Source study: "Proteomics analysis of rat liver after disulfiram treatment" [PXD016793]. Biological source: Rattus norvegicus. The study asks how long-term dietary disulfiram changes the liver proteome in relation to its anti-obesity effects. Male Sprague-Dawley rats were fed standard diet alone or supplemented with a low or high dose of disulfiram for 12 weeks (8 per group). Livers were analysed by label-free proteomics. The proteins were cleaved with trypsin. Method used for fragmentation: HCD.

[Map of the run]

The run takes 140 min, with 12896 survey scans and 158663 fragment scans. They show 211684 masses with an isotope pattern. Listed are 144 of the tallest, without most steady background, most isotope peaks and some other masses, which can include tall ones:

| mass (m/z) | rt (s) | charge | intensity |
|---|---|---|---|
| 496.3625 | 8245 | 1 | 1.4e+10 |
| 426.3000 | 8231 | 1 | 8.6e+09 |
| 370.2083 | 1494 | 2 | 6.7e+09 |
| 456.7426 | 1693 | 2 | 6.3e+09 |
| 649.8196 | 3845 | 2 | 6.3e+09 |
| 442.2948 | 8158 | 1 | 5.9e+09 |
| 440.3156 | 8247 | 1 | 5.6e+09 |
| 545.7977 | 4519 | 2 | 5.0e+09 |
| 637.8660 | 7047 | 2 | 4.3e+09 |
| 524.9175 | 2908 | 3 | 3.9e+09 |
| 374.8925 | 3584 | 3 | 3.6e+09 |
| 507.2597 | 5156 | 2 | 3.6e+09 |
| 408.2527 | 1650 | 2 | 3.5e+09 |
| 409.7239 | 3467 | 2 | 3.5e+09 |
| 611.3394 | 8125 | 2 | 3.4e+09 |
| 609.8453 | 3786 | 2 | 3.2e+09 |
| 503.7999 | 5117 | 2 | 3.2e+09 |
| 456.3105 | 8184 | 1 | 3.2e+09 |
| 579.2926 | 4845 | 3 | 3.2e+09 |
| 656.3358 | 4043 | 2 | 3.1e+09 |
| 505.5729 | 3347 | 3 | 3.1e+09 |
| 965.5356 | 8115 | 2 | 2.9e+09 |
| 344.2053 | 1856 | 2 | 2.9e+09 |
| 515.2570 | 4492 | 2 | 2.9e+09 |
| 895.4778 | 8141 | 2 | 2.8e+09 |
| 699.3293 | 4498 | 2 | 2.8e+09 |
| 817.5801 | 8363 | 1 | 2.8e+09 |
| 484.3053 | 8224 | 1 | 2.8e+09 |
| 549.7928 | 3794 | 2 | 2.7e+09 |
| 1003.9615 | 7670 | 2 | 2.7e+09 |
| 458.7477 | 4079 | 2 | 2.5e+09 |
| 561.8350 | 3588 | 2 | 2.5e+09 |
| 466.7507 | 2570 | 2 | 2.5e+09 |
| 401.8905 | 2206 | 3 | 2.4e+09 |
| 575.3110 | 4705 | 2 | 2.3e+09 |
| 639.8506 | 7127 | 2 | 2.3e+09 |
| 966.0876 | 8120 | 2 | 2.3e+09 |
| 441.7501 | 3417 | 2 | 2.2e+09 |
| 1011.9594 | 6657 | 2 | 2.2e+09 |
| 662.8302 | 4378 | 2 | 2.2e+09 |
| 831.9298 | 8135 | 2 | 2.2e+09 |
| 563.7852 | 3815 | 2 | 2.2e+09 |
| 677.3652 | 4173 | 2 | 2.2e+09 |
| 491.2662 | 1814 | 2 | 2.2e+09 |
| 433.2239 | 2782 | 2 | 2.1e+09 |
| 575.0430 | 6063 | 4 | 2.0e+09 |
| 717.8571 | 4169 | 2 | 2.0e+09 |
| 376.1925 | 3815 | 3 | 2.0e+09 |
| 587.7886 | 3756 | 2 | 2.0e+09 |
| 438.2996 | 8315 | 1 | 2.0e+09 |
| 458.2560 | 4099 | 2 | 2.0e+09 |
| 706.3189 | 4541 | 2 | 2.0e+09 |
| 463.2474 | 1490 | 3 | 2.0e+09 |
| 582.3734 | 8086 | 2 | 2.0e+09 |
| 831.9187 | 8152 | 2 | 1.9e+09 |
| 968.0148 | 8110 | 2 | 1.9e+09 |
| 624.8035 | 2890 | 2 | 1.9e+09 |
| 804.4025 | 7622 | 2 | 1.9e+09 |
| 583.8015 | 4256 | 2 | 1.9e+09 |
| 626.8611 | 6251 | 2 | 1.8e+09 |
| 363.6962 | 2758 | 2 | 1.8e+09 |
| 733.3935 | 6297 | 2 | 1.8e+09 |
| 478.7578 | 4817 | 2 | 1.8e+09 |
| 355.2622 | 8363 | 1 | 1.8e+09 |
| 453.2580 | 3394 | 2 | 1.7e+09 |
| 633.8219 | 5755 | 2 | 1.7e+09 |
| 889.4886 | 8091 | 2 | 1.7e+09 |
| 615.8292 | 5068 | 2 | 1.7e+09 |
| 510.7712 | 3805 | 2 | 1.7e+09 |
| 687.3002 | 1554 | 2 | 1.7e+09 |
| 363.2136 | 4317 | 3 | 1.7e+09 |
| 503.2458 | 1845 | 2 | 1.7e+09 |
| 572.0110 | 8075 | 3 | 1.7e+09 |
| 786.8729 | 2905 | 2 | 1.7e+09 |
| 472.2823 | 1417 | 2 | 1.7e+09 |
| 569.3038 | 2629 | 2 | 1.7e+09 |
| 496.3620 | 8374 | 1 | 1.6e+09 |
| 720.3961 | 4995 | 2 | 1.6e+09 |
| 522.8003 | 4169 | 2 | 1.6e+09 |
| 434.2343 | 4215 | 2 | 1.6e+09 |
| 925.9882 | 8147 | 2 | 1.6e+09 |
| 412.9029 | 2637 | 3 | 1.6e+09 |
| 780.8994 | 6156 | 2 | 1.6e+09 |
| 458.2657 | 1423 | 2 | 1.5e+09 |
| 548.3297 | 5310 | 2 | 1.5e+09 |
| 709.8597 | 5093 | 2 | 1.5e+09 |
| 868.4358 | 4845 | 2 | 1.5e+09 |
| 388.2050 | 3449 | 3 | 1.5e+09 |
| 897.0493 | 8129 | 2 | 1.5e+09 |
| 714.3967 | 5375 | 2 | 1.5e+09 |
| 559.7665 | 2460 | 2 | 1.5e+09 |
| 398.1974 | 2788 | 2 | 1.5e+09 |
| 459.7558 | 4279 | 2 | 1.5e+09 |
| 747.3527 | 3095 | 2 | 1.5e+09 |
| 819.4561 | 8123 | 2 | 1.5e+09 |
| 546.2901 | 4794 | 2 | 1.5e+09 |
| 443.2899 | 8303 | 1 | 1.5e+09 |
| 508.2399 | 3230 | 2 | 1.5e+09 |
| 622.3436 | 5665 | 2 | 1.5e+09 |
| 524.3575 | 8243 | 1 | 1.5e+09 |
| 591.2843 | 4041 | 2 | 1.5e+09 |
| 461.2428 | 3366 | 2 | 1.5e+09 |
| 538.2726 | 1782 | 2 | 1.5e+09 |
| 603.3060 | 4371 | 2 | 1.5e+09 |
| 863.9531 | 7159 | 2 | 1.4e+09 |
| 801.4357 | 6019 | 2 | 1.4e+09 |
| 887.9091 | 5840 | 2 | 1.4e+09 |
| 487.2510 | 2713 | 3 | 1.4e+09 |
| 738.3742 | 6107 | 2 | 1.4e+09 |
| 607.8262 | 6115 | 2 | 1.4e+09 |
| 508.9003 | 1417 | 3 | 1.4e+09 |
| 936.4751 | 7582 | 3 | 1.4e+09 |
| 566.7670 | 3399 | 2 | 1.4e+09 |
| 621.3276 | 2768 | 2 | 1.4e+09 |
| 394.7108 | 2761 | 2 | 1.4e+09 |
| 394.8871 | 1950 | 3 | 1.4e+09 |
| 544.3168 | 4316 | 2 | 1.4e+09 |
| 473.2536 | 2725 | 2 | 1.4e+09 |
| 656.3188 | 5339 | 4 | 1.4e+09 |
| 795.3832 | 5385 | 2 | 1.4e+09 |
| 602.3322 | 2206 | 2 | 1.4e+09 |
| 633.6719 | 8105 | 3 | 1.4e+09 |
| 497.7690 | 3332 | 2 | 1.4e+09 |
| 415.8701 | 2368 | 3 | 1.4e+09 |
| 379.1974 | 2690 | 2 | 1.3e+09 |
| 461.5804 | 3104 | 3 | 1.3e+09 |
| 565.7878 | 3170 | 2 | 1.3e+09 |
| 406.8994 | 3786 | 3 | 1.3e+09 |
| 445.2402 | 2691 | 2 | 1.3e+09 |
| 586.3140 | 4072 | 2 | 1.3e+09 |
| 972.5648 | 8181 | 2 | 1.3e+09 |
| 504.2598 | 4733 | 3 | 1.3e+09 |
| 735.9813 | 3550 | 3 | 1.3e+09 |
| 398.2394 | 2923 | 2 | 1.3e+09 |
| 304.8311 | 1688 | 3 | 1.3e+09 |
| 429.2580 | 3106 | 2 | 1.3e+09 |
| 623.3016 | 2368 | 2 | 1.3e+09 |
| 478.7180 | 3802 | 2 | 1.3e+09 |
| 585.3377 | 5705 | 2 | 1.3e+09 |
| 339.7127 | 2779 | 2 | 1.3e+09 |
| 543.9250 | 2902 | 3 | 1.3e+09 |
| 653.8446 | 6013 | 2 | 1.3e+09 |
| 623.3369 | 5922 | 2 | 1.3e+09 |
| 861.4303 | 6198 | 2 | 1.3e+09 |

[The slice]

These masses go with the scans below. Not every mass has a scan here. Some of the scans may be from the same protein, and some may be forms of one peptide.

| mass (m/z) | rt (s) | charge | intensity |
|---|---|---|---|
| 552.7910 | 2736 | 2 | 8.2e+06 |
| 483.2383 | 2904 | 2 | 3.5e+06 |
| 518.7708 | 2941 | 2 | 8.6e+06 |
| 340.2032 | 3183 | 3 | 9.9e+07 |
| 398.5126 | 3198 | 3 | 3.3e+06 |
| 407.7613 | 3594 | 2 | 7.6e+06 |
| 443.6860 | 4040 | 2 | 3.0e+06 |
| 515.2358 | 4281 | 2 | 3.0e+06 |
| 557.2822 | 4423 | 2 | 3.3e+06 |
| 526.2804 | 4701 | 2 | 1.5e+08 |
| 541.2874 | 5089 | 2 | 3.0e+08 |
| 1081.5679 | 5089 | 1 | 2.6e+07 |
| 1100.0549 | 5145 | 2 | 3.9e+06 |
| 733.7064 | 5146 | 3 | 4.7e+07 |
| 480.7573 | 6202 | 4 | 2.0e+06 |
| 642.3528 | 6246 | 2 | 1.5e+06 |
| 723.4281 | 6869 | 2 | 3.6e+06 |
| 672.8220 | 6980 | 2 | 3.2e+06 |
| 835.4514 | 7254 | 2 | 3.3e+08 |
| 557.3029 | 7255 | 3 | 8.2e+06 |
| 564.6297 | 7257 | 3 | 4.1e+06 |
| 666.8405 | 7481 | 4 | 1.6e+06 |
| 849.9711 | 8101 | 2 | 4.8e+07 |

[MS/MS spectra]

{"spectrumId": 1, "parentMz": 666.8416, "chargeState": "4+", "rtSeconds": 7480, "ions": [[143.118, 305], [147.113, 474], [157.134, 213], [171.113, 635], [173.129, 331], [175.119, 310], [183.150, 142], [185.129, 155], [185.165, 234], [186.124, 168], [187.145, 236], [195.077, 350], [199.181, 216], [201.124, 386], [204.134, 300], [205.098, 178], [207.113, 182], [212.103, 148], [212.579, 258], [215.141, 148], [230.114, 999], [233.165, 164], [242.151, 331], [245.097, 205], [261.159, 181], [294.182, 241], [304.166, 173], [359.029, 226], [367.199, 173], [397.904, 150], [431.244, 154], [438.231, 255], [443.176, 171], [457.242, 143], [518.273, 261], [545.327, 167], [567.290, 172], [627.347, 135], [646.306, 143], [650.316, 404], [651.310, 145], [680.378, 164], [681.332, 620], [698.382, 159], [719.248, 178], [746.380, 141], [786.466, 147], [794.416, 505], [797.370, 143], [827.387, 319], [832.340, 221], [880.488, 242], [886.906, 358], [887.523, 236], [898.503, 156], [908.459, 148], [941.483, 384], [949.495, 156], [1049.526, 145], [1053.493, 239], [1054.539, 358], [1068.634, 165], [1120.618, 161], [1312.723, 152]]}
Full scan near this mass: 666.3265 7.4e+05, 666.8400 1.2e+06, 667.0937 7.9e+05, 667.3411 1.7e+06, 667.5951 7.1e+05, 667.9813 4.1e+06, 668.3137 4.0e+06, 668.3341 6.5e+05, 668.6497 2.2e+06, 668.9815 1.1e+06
First choice: LGALSGAGALSLATYGAHGAQFPDAYGK, fairly confident
Fragment ions: 143.118 = a2, 147.113 = y1, 171.113 = b2, 186.124 = y2-H2O, 204.134 = y2, 242.151 = b3, 367.199 = y3, 438.231 = y4, 627.347 = b8, 650.316 = y6, 651.310 = y13-NH3++, 680.378 = b9-H2O, 698.382 = b9, 827.387 = y16++, 880.488 = b11-H2O, 898.503 = b11, 1053.493 = y10

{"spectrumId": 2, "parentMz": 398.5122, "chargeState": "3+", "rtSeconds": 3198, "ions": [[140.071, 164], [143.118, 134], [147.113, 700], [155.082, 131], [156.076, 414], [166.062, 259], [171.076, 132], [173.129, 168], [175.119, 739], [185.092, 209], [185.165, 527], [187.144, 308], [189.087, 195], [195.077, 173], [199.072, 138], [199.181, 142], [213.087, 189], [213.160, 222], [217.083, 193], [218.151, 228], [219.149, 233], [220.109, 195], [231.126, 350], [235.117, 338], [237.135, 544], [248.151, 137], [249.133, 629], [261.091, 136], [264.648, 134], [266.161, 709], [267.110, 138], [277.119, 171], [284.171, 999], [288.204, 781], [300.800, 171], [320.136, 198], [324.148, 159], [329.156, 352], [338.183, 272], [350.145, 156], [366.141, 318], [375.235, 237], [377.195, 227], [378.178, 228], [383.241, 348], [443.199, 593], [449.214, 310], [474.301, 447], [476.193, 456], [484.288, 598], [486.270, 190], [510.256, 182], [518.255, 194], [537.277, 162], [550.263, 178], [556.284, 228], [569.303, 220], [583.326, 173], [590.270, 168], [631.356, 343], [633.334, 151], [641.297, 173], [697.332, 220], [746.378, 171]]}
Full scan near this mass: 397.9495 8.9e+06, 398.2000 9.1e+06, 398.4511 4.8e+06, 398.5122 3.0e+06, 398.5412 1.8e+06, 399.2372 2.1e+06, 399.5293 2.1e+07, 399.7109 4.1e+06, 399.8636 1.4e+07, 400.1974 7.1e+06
First choice: DPHYYDDIR, fairly confident
Fragment ions: 175.119 = y1, 185.092 = a2, 195.077 = b2-H2O, 213.087 = b2, 288.204 = y2, 350.145 = b3, 518.255 = y4
Probable second peptide in the scan: KHEAFETDFTVHK [z=4] - 147.113 = y1, 266.161 = b2, 284.171 = y2, 383.241 = y3, 484.288 = y4, 631.356 = y5, 746.378 = y6

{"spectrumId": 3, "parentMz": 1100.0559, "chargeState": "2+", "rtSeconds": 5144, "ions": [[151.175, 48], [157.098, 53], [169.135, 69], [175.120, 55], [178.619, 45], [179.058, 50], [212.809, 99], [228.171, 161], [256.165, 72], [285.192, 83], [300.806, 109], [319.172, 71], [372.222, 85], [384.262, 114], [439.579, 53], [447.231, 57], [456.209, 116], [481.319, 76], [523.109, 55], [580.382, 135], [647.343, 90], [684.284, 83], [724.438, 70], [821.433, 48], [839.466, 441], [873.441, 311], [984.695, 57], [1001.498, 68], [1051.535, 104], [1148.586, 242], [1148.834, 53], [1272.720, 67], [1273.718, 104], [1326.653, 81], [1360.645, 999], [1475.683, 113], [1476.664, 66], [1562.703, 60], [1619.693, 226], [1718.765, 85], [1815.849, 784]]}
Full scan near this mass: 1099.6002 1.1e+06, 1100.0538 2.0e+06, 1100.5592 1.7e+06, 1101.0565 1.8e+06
First choice: VGVKPVGSDPDFQPELSGAGSR, confident
Fragment ions: 157.098 = b2, 175.120 = y1, 228.171 = a3, 256.165 = b3, 285.192 = GVK internal, 319.172 = y3, 384.262 = b4, 447.231 = y5, 456.209 = PVGSD internal, 481.319 = b5, 580.382 = b6, 647.343 = y7, 724.438 = b8, 839.466 = b9, 873.441 = y9, 1001.498 = y10, 1051.535 = b11, 1148.586 = y11, 1326.653 = b13, 1360.645 = y13, 1475.683 = y14, 1562.703 = y15, 1718.765 = y17, 1815.849 = y18

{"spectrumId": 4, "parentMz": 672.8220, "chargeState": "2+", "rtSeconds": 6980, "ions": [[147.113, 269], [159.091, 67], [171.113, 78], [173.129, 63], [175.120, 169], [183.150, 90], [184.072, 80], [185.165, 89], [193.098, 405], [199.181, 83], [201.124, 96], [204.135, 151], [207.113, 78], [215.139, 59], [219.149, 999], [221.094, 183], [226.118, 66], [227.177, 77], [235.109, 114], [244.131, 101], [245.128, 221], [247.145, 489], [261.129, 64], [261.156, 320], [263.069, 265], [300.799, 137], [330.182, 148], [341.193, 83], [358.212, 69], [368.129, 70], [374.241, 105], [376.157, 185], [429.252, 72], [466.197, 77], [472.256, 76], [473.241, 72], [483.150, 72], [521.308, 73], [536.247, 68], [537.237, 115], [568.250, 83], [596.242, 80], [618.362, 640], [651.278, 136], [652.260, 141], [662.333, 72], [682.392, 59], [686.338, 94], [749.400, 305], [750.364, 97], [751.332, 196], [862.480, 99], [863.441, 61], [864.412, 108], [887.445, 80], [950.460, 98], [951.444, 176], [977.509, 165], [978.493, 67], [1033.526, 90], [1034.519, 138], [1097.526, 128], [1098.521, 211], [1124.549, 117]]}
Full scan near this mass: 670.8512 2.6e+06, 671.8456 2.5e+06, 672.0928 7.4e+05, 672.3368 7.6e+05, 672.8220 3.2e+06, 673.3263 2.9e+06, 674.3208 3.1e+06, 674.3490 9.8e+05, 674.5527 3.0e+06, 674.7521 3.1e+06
First choice: GYM[Oxidation]DLMPFINK, confident
Fragment ions: 147.113 = y1, 193.098 = a2, 221.094 = b2, 244.131 = y2-NH3, 261.156 = y2, 358.212 = PFI internal, 368.129 = b3, 374.241 = y3, 376.157 = M[Oxidation]DL internal, 472.256 = PFIN internal, 483.150 = b4, 521.308 = y4, 596.242 = b5, 618.362 = y5, 749.400 = y6, 862.480 = y7, 977.509 = y8, 1124.549 = y9

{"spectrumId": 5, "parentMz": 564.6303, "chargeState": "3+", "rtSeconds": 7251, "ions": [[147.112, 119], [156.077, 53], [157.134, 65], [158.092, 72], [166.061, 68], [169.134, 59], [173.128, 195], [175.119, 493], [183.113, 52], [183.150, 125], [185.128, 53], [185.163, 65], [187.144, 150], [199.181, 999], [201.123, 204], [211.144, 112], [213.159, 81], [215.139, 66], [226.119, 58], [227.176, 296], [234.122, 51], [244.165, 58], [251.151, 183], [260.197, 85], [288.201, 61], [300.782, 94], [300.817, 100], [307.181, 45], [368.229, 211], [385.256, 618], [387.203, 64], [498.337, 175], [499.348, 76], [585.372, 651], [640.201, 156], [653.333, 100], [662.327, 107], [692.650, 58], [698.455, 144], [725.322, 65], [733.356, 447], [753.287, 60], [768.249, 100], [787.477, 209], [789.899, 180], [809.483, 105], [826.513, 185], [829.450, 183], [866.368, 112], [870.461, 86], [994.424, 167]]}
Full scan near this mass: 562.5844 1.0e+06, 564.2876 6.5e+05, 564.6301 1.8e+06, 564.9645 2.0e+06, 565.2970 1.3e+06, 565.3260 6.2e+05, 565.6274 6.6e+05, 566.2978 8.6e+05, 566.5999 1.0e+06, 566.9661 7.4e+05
First choice: ILC[Carbamidomethyl]GEGVDQLSLPLR, carrying a sodium ion in place of a proton (+21.982 Da) at an undetermined site, fairly confident
Fragment ions: 158.092 = y1-NH3, 173.128 = LS-CO internal, 175.119 = y1, 183.113 = LS-H2O internal, 183.150 = LP-CO internal, 199.181 = a2, 201.123 = LS internal, 211.144 = LP internal, 227.176 = b2, 288.201 = y2, 368.229 = y3-NH3, 385.256 = y3, 387.203 = b3, 498.337 = y4, 585.372 = y5, 653.333 = y12++, 698.455 = y6, 733.356 = y13++, 789.899 = y14++, 809.483 = y7-NH3, 826.513 = y7, 866.368 = b8, 994.424 = b9

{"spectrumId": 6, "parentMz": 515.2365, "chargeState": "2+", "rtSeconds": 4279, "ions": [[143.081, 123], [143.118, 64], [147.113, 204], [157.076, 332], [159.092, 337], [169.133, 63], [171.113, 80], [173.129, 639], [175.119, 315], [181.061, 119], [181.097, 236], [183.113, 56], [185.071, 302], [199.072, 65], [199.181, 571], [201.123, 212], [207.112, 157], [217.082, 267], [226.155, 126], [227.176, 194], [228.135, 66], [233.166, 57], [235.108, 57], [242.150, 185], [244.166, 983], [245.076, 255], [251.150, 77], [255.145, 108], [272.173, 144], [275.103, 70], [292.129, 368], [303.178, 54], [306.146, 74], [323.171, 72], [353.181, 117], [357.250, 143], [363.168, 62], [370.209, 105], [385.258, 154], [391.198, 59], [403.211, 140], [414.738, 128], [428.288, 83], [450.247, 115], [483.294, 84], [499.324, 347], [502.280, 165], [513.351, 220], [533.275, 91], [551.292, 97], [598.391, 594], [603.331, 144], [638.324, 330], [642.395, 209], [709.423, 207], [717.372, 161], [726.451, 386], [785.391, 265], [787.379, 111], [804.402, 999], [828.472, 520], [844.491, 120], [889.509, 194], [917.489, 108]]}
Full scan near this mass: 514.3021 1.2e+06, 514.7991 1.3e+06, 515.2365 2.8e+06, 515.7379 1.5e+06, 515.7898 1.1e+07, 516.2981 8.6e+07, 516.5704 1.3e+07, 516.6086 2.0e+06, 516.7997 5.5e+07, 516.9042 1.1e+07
First choice: DEFSTFGAR, fairly confident
Fragment ions: 175.119 = y1, 217.082 = a2, 245.076 = b2, 303.178 = y3, 450.247 = y4, 533.275 = y5-H2O, 551.292 = y5, 638.324 = y6, 785.391 = y7
Probable second peptide in the scan: LLSNTVMPR [z=2] - 227.176 = b2, 272.173 = y2, 403.211 = y3, 502.280 = y4, 603.331 = y5, 717.372 = y6, 804.402 = y7, 917.489 = y8

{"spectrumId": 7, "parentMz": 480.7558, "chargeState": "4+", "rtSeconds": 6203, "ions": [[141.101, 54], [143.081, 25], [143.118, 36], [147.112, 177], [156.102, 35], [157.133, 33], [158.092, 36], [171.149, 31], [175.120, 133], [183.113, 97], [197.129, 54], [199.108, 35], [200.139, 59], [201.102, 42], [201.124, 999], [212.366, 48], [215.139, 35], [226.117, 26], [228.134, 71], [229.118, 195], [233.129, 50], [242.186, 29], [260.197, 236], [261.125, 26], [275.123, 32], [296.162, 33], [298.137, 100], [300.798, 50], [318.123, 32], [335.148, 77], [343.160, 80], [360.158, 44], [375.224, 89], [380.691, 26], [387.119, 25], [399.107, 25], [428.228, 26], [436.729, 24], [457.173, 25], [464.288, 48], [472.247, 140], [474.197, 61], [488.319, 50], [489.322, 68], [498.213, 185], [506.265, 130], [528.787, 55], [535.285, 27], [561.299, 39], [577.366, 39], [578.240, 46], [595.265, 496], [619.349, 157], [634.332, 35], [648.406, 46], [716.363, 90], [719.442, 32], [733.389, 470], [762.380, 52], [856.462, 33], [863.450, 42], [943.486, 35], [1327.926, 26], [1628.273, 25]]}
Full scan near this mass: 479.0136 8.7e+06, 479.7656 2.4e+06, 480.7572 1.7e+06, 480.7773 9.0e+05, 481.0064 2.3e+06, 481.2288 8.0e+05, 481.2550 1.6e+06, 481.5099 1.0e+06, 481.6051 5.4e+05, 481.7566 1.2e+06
First choice: HHFLHSLALLGVPYC[Carbamidomethyl]R, confident
Fragment ions: 158.092 = y1-NH3, 175.120 = y1, 275.123 = b2, 298.137 = y4++, 318.123 = y2-NH3, 335.148 = y2, 436.729 = b7++, 472.247 = b8++, 498.213 = y3, 528.787 = b9++, 535.285 = b4, 578.240 = y4-NH3, 595.265 = y4, 943.486 = b8

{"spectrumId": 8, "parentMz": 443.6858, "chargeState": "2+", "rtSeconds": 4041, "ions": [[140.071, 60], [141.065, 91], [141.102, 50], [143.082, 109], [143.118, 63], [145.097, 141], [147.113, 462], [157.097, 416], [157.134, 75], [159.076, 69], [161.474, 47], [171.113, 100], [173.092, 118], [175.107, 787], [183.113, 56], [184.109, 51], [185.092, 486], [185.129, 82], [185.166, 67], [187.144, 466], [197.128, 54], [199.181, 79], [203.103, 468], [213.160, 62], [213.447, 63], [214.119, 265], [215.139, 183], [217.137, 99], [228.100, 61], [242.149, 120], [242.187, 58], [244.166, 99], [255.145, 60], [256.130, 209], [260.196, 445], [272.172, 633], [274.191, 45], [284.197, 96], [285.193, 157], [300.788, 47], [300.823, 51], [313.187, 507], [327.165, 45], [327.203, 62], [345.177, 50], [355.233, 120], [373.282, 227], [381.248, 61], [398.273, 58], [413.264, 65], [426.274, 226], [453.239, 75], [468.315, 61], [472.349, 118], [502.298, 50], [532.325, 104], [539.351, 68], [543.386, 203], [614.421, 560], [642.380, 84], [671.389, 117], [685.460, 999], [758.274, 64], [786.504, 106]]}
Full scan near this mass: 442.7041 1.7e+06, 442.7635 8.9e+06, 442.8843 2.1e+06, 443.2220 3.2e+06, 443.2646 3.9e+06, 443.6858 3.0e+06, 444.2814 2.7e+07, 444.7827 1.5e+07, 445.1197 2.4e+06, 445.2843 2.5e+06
First choice: no peptide assigned

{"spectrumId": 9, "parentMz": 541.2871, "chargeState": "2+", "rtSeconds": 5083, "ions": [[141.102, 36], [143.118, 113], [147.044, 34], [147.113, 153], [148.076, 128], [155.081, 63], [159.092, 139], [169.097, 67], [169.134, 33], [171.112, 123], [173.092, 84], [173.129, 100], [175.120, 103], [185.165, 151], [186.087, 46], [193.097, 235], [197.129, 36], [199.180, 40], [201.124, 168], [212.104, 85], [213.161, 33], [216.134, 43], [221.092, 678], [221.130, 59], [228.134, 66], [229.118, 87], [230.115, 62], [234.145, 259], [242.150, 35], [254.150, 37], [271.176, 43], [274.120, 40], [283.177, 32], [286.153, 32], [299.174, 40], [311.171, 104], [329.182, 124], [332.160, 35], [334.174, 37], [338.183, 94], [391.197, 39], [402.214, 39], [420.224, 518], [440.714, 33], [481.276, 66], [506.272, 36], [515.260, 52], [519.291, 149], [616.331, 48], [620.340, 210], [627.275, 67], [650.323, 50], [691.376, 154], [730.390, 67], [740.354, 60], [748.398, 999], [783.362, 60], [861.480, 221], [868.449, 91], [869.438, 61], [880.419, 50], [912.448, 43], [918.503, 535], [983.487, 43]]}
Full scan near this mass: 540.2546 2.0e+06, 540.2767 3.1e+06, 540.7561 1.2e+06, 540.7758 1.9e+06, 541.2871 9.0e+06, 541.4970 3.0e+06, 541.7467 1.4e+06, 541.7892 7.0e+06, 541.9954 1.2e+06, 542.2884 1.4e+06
First choice: YGLGATVWSK, confident
Fragment ions: 143.118 = GL-CO internal, 147.113 = y1, 155.081 = AT-H2O internal, 159.092 = imm W, 171.112 = GL internal, 173.092 = AT internal, 173.129 = TV-CO internal, 193.097 = a2, 201.124 = TV internal, 212.104 = GAT-H2O internal, 216.134 = y2-H2O, 221.092 = b2, 228.134 = GLG internal, 230.115 = GAT internal, 234.145 = y2, 242.150 = LGA internal, 274.120 = WS internal, 286.153 = VW internal, 329.182 = GATV internal, 334.174 = b3, 391.197 = b4, 402.214 = y3-H2O, 420.224 = y3, 519.291 = y4, 620.340 = y5, 691.376 = y6, 730.390 = y7-H2O, 748.398 = y7, 861.480 = y8, 918.503 = y9

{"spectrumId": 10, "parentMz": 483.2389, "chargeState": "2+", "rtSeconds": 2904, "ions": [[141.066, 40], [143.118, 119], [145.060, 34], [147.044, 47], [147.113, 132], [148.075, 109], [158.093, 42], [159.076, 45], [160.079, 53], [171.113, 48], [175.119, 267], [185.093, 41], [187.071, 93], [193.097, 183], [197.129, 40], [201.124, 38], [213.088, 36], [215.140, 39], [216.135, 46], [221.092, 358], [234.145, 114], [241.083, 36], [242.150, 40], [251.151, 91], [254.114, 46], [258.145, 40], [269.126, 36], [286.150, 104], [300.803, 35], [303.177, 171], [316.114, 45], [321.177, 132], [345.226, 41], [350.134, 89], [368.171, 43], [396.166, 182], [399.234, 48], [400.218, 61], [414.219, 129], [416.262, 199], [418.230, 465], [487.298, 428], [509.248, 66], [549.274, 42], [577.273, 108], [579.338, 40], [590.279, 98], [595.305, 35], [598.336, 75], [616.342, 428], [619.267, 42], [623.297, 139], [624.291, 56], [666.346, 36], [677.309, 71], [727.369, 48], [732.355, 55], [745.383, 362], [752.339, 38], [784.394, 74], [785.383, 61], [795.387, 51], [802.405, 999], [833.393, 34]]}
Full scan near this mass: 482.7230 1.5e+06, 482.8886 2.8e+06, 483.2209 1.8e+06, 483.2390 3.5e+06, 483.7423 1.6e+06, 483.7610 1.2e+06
First choice: YEADAIQR, confident
Fragment ions: 158.093 = y1-NH3, 175.119 = y1, 286.150 = y2-NH3, 303.177 = y2, 316.114 = EAD internal, 399.234 = y3-NH3, 416.262 = y3, 487.298 = y4, 784.394 = y7-H2O, 785.383 = y7-NH3, 802.405 = y7
Probable second peptide in the scan: EFHLNESGDPSSK [z=3] - 147.113 = y1, 234.145 = y2, 321.177 = y3, 418.230 = y4, 590.279 = y6, 677.309 = y7

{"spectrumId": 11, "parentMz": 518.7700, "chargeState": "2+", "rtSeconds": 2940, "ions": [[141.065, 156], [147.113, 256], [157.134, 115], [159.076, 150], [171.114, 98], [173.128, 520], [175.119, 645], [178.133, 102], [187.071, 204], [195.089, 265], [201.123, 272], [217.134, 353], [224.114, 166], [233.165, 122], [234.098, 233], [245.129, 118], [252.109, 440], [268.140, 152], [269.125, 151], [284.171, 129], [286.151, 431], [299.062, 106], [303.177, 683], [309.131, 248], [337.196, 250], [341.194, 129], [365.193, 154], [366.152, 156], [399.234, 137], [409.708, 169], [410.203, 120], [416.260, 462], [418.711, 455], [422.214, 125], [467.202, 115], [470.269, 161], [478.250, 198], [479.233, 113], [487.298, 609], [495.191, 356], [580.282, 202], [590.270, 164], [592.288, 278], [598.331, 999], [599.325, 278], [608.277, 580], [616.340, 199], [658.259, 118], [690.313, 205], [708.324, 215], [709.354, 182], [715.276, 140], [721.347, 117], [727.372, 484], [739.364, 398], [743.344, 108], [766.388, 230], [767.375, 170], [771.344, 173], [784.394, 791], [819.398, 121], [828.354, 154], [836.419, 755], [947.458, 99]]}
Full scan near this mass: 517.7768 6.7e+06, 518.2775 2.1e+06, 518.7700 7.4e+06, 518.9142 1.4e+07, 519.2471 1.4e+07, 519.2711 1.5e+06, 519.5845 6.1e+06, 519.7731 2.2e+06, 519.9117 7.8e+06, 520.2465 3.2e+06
First choice: no peptide assigned

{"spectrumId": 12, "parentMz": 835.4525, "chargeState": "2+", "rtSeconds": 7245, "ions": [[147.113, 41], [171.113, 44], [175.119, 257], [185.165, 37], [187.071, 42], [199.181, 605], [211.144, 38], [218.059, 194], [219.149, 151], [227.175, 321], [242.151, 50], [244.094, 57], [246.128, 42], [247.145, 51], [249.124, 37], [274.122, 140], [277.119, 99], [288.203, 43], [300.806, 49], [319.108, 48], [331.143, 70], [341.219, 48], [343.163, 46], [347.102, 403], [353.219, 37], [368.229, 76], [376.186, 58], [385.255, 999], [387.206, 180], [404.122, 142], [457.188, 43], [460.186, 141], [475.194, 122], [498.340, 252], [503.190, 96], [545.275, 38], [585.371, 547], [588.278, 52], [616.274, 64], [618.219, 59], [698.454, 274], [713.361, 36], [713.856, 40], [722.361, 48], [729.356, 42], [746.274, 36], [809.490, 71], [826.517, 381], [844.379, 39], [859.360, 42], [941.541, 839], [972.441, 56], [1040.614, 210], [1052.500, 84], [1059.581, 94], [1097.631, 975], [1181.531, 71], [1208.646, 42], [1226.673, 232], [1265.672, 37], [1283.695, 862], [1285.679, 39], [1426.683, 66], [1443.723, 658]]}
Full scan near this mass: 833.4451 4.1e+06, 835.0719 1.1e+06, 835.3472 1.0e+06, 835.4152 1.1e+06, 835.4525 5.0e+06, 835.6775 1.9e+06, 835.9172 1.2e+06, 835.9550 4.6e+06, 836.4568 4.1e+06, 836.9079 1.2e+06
Compared with scan 5, this peptide measures about 21.98 Da lighter. Recurring here: that scan's b3, y1, y2, y3, y4, y5, y6 and y7. Shifted by that mass, divided by the ion's charge: that scan's b8 to 844.379, b9 to 972.441, y13++ to 722.361.
First choice: ILC[Carbamidomethyl]GEGVDQLSLPLR, confident
Fragment ions: 175.119 = y1, 187.071 = GE internal, 199.181 = a2, 211.144 = LP internal, 218.059 = C[Carbamidomethyl]G internal, 227.175 = b2, 242.151 = QL internal, 244.094 = DQ internal, 246.128 = LC[Carbamidomethyl]-CO internal, 274.122 = LC[Carbamidomethyl] internal, 288.203 = y2, 331.143 = LC[Carbamidomethyl]G internal, 343.163 = VDQ internal, 347.102 = C[Carbamidomethyl]GE internal, 368.229 = y3-NH3, 385.255 = y3, 387.206 = b3, 404.122 = C[Carbamidomethyl]GEG internal, 460.186 = LC[Carbamidomethyl]GE internal, 498.340 = y4, 585.371 = y5, 698.454 = y6, 713.361 = y13-H2O++, 713.856 = y13-NH3++, 722.361 = y13++, 729.356 = b7, 809.490 = y7-NH3, 826.517 = y7, 844.379 = b8, 941.541 = y8, 972.441 = b9, 1040.614 = y9, 1097.631 = y10, 1226.673 = y11, 1283.695 = y12, 1443.723 = y13

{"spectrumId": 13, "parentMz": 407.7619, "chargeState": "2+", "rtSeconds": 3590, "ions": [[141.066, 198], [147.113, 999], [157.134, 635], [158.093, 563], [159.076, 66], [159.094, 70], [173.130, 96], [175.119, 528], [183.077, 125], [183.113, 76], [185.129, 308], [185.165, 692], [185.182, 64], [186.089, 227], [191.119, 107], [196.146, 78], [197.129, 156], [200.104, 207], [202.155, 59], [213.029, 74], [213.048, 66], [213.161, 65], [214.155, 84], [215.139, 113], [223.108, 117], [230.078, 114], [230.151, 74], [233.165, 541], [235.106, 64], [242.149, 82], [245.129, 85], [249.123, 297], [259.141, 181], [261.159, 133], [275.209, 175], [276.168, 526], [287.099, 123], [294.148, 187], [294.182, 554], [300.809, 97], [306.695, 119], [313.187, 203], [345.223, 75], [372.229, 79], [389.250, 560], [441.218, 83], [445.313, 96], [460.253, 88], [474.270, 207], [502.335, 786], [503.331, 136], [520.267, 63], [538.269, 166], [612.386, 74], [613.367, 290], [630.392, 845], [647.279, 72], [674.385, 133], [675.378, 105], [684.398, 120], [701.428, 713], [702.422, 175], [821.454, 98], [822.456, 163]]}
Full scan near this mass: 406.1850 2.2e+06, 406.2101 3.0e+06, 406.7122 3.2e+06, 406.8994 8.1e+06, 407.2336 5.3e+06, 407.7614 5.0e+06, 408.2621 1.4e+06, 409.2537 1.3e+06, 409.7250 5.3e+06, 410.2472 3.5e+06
First choice: LAQLITR, tentative; or LAQIITR, tentative
These differ only by I and L, which have the same mass.
Fragment ions (top candidate): 157.134 = a2, 158.093 = y1-NH3, 159.094 = y1-NH3 isotope, 175.119 = y1, 185.129 = b2, 197.129 = IT-H2O internal, 200.104 = AQ internal, 214.155 = QL-CO internal, 215.139 = IT internal, 242.149 = QL internal, 259.141 = y2-NH3, 276.168 = y2, 306.695 = y5-H2O++, 313.187 = b3, 389.250 = y3, 502.335 = y4, 612.386 = y5-H2O, 613.367 = y5-NH3, 630.392 = y5, 684.398 = y6-NH3, 701.428 = y6

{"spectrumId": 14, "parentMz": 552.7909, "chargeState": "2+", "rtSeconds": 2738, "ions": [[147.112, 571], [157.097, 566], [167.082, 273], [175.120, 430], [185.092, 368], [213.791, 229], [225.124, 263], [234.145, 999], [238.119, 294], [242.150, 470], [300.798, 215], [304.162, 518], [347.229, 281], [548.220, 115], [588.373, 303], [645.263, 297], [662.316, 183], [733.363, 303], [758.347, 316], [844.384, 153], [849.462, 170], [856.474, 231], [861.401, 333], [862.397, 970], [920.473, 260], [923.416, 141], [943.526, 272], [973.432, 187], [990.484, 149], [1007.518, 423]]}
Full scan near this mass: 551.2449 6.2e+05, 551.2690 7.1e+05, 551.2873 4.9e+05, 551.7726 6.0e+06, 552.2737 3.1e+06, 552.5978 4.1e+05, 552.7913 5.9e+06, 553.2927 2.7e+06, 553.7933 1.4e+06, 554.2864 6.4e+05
First choice: PSANM[Oxidation]GALISK, confident
Fragment ions: 147.112 = y1, 157.097 = a2, 167.082 = b2-H2O, 185.092 = b2, 234.145 = y2, 238.119 = b3-H2O, 242.150 = GAL internal, 347.229 = y3, 588.373 = y6, 645.263 = b7, 758.347 = b8, 849.462 = y8, 920.473 = y9, 943.526 = y10-CH4SO, 990.484 = y10-NH3, 1007.518 = y10

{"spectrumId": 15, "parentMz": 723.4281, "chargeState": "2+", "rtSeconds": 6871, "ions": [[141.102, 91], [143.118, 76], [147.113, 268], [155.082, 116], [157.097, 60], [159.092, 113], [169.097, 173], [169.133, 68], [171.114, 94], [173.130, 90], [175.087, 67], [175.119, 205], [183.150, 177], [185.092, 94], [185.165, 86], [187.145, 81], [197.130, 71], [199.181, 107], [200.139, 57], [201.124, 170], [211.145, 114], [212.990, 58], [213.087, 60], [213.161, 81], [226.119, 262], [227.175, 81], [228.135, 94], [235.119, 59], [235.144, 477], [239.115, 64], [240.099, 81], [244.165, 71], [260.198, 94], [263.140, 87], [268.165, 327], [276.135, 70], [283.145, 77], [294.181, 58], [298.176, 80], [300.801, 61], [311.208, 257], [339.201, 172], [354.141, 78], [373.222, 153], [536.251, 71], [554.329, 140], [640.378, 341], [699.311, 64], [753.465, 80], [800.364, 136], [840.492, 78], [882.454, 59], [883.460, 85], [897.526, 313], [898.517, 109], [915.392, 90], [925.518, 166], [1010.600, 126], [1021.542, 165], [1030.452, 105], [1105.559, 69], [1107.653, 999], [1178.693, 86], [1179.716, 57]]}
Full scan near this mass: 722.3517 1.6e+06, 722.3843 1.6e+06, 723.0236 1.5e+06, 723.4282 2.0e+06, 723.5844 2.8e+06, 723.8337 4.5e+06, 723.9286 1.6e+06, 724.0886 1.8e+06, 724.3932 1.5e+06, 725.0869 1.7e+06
First choice: LGPAPLGSLPAVPTR, confident
Fragment ions: 143.118 = a2, 171.114 = b2, 175.119 = y1, 226.119 = GPA internal, 268.165 = b3, 298.176 = SLP internal, 311.208 = a4, 339.201 = b4, 373.222 = y3, 554.329 = y11++, 640.378 = y6, 753.465 = y7, 840.492 = y8, 897.526 = y9, 1010.600 = y10, 1107.653 = y11, 1178.693 = y12

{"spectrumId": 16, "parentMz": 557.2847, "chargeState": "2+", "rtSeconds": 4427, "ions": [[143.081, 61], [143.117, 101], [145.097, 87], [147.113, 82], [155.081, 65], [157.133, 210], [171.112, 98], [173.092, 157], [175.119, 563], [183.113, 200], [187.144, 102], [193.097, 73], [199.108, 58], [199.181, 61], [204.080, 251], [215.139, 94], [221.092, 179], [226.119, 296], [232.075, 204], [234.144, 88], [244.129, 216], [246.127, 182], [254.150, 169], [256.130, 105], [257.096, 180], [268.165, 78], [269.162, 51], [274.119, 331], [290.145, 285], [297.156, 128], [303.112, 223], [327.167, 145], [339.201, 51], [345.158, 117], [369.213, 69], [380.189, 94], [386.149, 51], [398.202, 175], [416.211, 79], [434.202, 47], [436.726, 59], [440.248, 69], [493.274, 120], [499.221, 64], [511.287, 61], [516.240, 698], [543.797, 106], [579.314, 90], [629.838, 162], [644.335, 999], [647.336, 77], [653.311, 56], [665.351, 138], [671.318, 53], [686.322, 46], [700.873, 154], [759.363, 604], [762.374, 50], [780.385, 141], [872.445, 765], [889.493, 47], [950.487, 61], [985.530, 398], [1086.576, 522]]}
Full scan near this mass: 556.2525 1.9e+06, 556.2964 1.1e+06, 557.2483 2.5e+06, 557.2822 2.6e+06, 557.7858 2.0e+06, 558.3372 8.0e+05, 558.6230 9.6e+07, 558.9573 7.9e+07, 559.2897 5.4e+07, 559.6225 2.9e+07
Relative to scan 9, this peptide measures about 32.00 Da heavier. The peaks in common include that scan's b2, y1 and y2. Shifted by that mass: that scan's y7 to 780.385, y9 to 950.487.
First choice: YGLGATVW[Dioxidation]SK, fairly confident
Fragment ions: 147.113 = y1, 193.097 = a2, 221.092 = b2, 234.144 = y2, 434.202 = y3-H2O, 644.335 = b7-H2O, 762.374 = y7-H2O, 780.385 = y7, 950.487 = y9

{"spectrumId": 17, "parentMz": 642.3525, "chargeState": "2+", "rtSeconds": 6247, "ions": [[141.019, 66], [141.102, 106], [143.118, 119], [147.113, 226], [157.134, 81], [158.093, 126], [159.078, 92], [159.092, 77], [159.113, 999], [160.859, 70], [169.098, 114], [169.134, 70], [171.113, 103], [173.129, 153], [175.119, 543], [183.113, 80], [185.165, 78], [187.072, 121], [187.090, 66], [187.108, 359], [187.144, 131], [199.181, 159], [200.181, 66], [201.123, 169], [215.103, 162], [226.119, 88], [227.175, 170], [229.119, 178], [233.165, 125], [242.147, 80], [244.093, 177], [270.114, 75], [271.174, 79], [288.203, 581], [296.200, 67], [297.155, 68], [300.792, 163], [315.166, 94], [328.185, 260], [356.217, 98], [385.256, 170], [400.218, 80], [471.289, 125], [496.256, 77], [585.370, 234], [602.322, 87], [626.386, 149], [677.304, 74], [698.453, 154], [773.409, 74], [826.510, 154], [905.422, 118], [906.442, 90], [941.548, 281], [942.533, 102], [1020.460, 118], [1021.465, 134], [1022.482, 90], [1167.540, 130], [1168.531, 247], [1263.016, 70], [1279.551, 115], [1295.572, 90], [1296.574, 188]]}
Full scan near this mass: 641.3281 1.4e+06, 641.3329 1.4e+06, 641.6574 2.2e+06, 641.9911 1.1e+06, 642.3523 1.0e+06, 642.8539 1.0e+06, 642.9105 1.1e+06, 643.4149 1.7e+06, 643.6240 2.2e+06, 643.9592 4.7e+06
Against scan 12, this peptide measures about 386.20 Da lighter. Shared peaks include scan 12's y1, y2, y3, y5, y6, y7 and y8.
First choice: GEGVDQLSLPLR, confident
Fragment ions: 158.093 = y1-NH3, 159.078 = a2, 175.119 = y1, 187.072 = b2, 244.093 = b3, 271.174 = y2-NH3, 288.203 = y2, 385.256 = y3, 585.370 = y5, 698.453 = y6, 826.510 = y7, 941.548 = y8

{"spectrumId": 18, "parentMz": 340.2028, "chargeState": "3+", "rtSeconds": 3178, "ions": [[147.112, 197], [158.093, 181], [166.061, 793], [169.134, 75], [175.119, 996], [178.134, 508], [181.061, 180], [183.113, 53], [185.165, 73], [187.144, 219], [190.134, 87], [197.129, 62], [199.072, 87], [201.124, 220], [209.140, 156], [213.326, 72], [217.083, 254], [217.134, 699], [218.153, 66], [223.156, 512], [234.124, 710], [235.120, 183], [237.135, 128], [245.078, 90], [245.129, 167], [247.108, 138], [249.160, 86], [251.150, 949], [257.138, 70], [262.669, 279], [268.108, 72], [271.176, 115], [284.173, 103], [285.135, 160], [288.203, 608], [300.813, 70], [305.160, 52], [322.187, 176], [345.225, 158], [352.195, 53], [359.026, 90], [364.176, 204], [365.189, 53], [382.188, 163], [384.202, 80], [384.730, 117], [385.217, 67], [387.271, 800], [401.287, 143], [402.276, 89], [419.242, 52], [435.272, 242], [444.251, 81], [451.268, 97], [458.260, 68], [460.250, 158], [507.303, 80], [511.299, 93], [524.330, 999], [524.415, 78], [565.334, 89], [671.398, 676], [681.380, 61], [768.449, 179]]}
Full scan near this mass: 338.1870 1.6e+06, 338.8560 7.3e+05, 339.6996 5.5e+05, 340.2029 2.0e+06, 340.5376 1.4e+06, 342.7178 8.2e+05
First choice: LHPFHVIR, confident
Fragment ions: 158.093 = y1-NH3, 175.119 = y1, 209.140 = HV-CO internal, 217.134 = PF-CO internal, 223.156 = a2, 235.120 = HP internal, 237.135 = HV internal, 245.129 = PF internal, 251.150 = b2, 257.138 = FH-CO internal, 262.669 = y4++, 271.176 = y2-NH3, 285.135 = FH internal, 288.203 = y2, 382.188 = HPF internal, 384.202 = FHV internal, 384.730 = y6++, 387.271 = y3, 507.303 = y4-NH3, 524.330 = y4, 671.398 = y5, 768.449 = y6

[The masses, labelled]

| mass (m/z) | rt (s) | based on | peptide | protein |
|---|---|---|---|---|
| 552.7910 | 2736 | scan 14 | PSANM[Oxidation]GALISK | Aldh8a1 |
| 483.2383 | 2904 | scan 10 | YEADAIQR | a variant or close relative of Myh4 |
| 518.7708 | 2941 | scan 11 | unknown | - |
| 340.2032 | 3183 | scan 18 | LHPFHVIR | Rpl10 |
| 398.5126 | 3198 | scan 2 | DPHYYDDIR | Lsr |
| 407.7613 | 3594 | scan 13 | LAQLITR (I or L uncertain) | Myh4 |
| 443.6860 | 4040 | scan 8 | unknown | - |
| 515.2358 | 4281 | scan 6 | DEFSTFGAR | Cherp |
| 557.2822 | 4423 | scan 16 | YGLGATVW[Dioxidation]SK | Aldh8a1 |
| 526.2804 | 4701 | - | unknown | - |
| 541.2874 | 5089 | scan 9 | YGLGATVWSK | Aldh8a1 |
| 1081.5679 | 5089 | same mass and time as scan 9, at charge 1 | YGLGATVWSK | Aldh8a1 |
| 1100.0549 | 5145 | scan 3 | VGVKPVGSDPDFQPELSGAGSR | Txnl1 |
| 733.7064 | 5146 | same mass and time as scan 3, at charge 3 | VGVKPVGSDPDFQPELSGAGSR | Txnl1 |
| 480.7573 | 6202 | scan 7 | HHFLHSLALLGVPYC[Carbamidomethyl]R | Transmembrane protein 256 (A6HFU5) |
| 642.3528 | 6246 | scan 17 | GEGVDQLSLPLR | Aldh8a1 |
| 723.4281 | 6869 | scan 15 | LGPAPLGSLPAVPTR | Renbp |
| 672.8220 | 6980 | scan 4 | GYM[Oxidation]DLMPFINK | Txnl1 |
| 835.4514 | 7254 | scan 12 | ILC[Carbamidomethyl]GEGVDQLSLPLR | Aldh8a1 |
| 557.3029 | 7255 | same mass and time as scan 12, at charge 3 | ILC[Carbamidomethyl]GEGVDQLSLPLR | Aldh8a1 |
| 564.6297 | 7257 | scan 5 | ILC[Carbamidomethyl]GEGVDQLSLPLR, carrying a sodium ion in place of a proton (+21.982 Da) at an undetermined site | Aldh8a1 |
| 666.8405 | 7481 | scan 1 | LGALSGAGALSLATYGAHGAQFPDAYGK | Transmembrane protein 256 (A6HFU5) |
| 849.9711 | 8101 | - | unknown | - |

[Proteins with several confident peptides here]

- Scans 1 and 7: 2 peptides of Transmembrane protein 256 (RGD1563438_predicted, A6HFU5). These scans cover residues 11-38 and 47-62 of its 87 residues.
- Scans 3 and 4: 2 peptides of Thioredoxin-like protein 1 (Txnl1, Q920J4). These scans cover residues 2-23 and 122-132 of its 289 residues.
- Scans 5, 9, 12, 14, 16 and 17: 4 peptides of 2-aminomuconic semialdehyde dehydrogenase (Aldh8a1, D3ZXY4). These scans cover residues 322-332, 352-366 and 417-426 of its 487 residues.
- Scans 10 and 13: 2 peptides of Myosin-4 (Myh4, Q29RW1) or of its close relatives.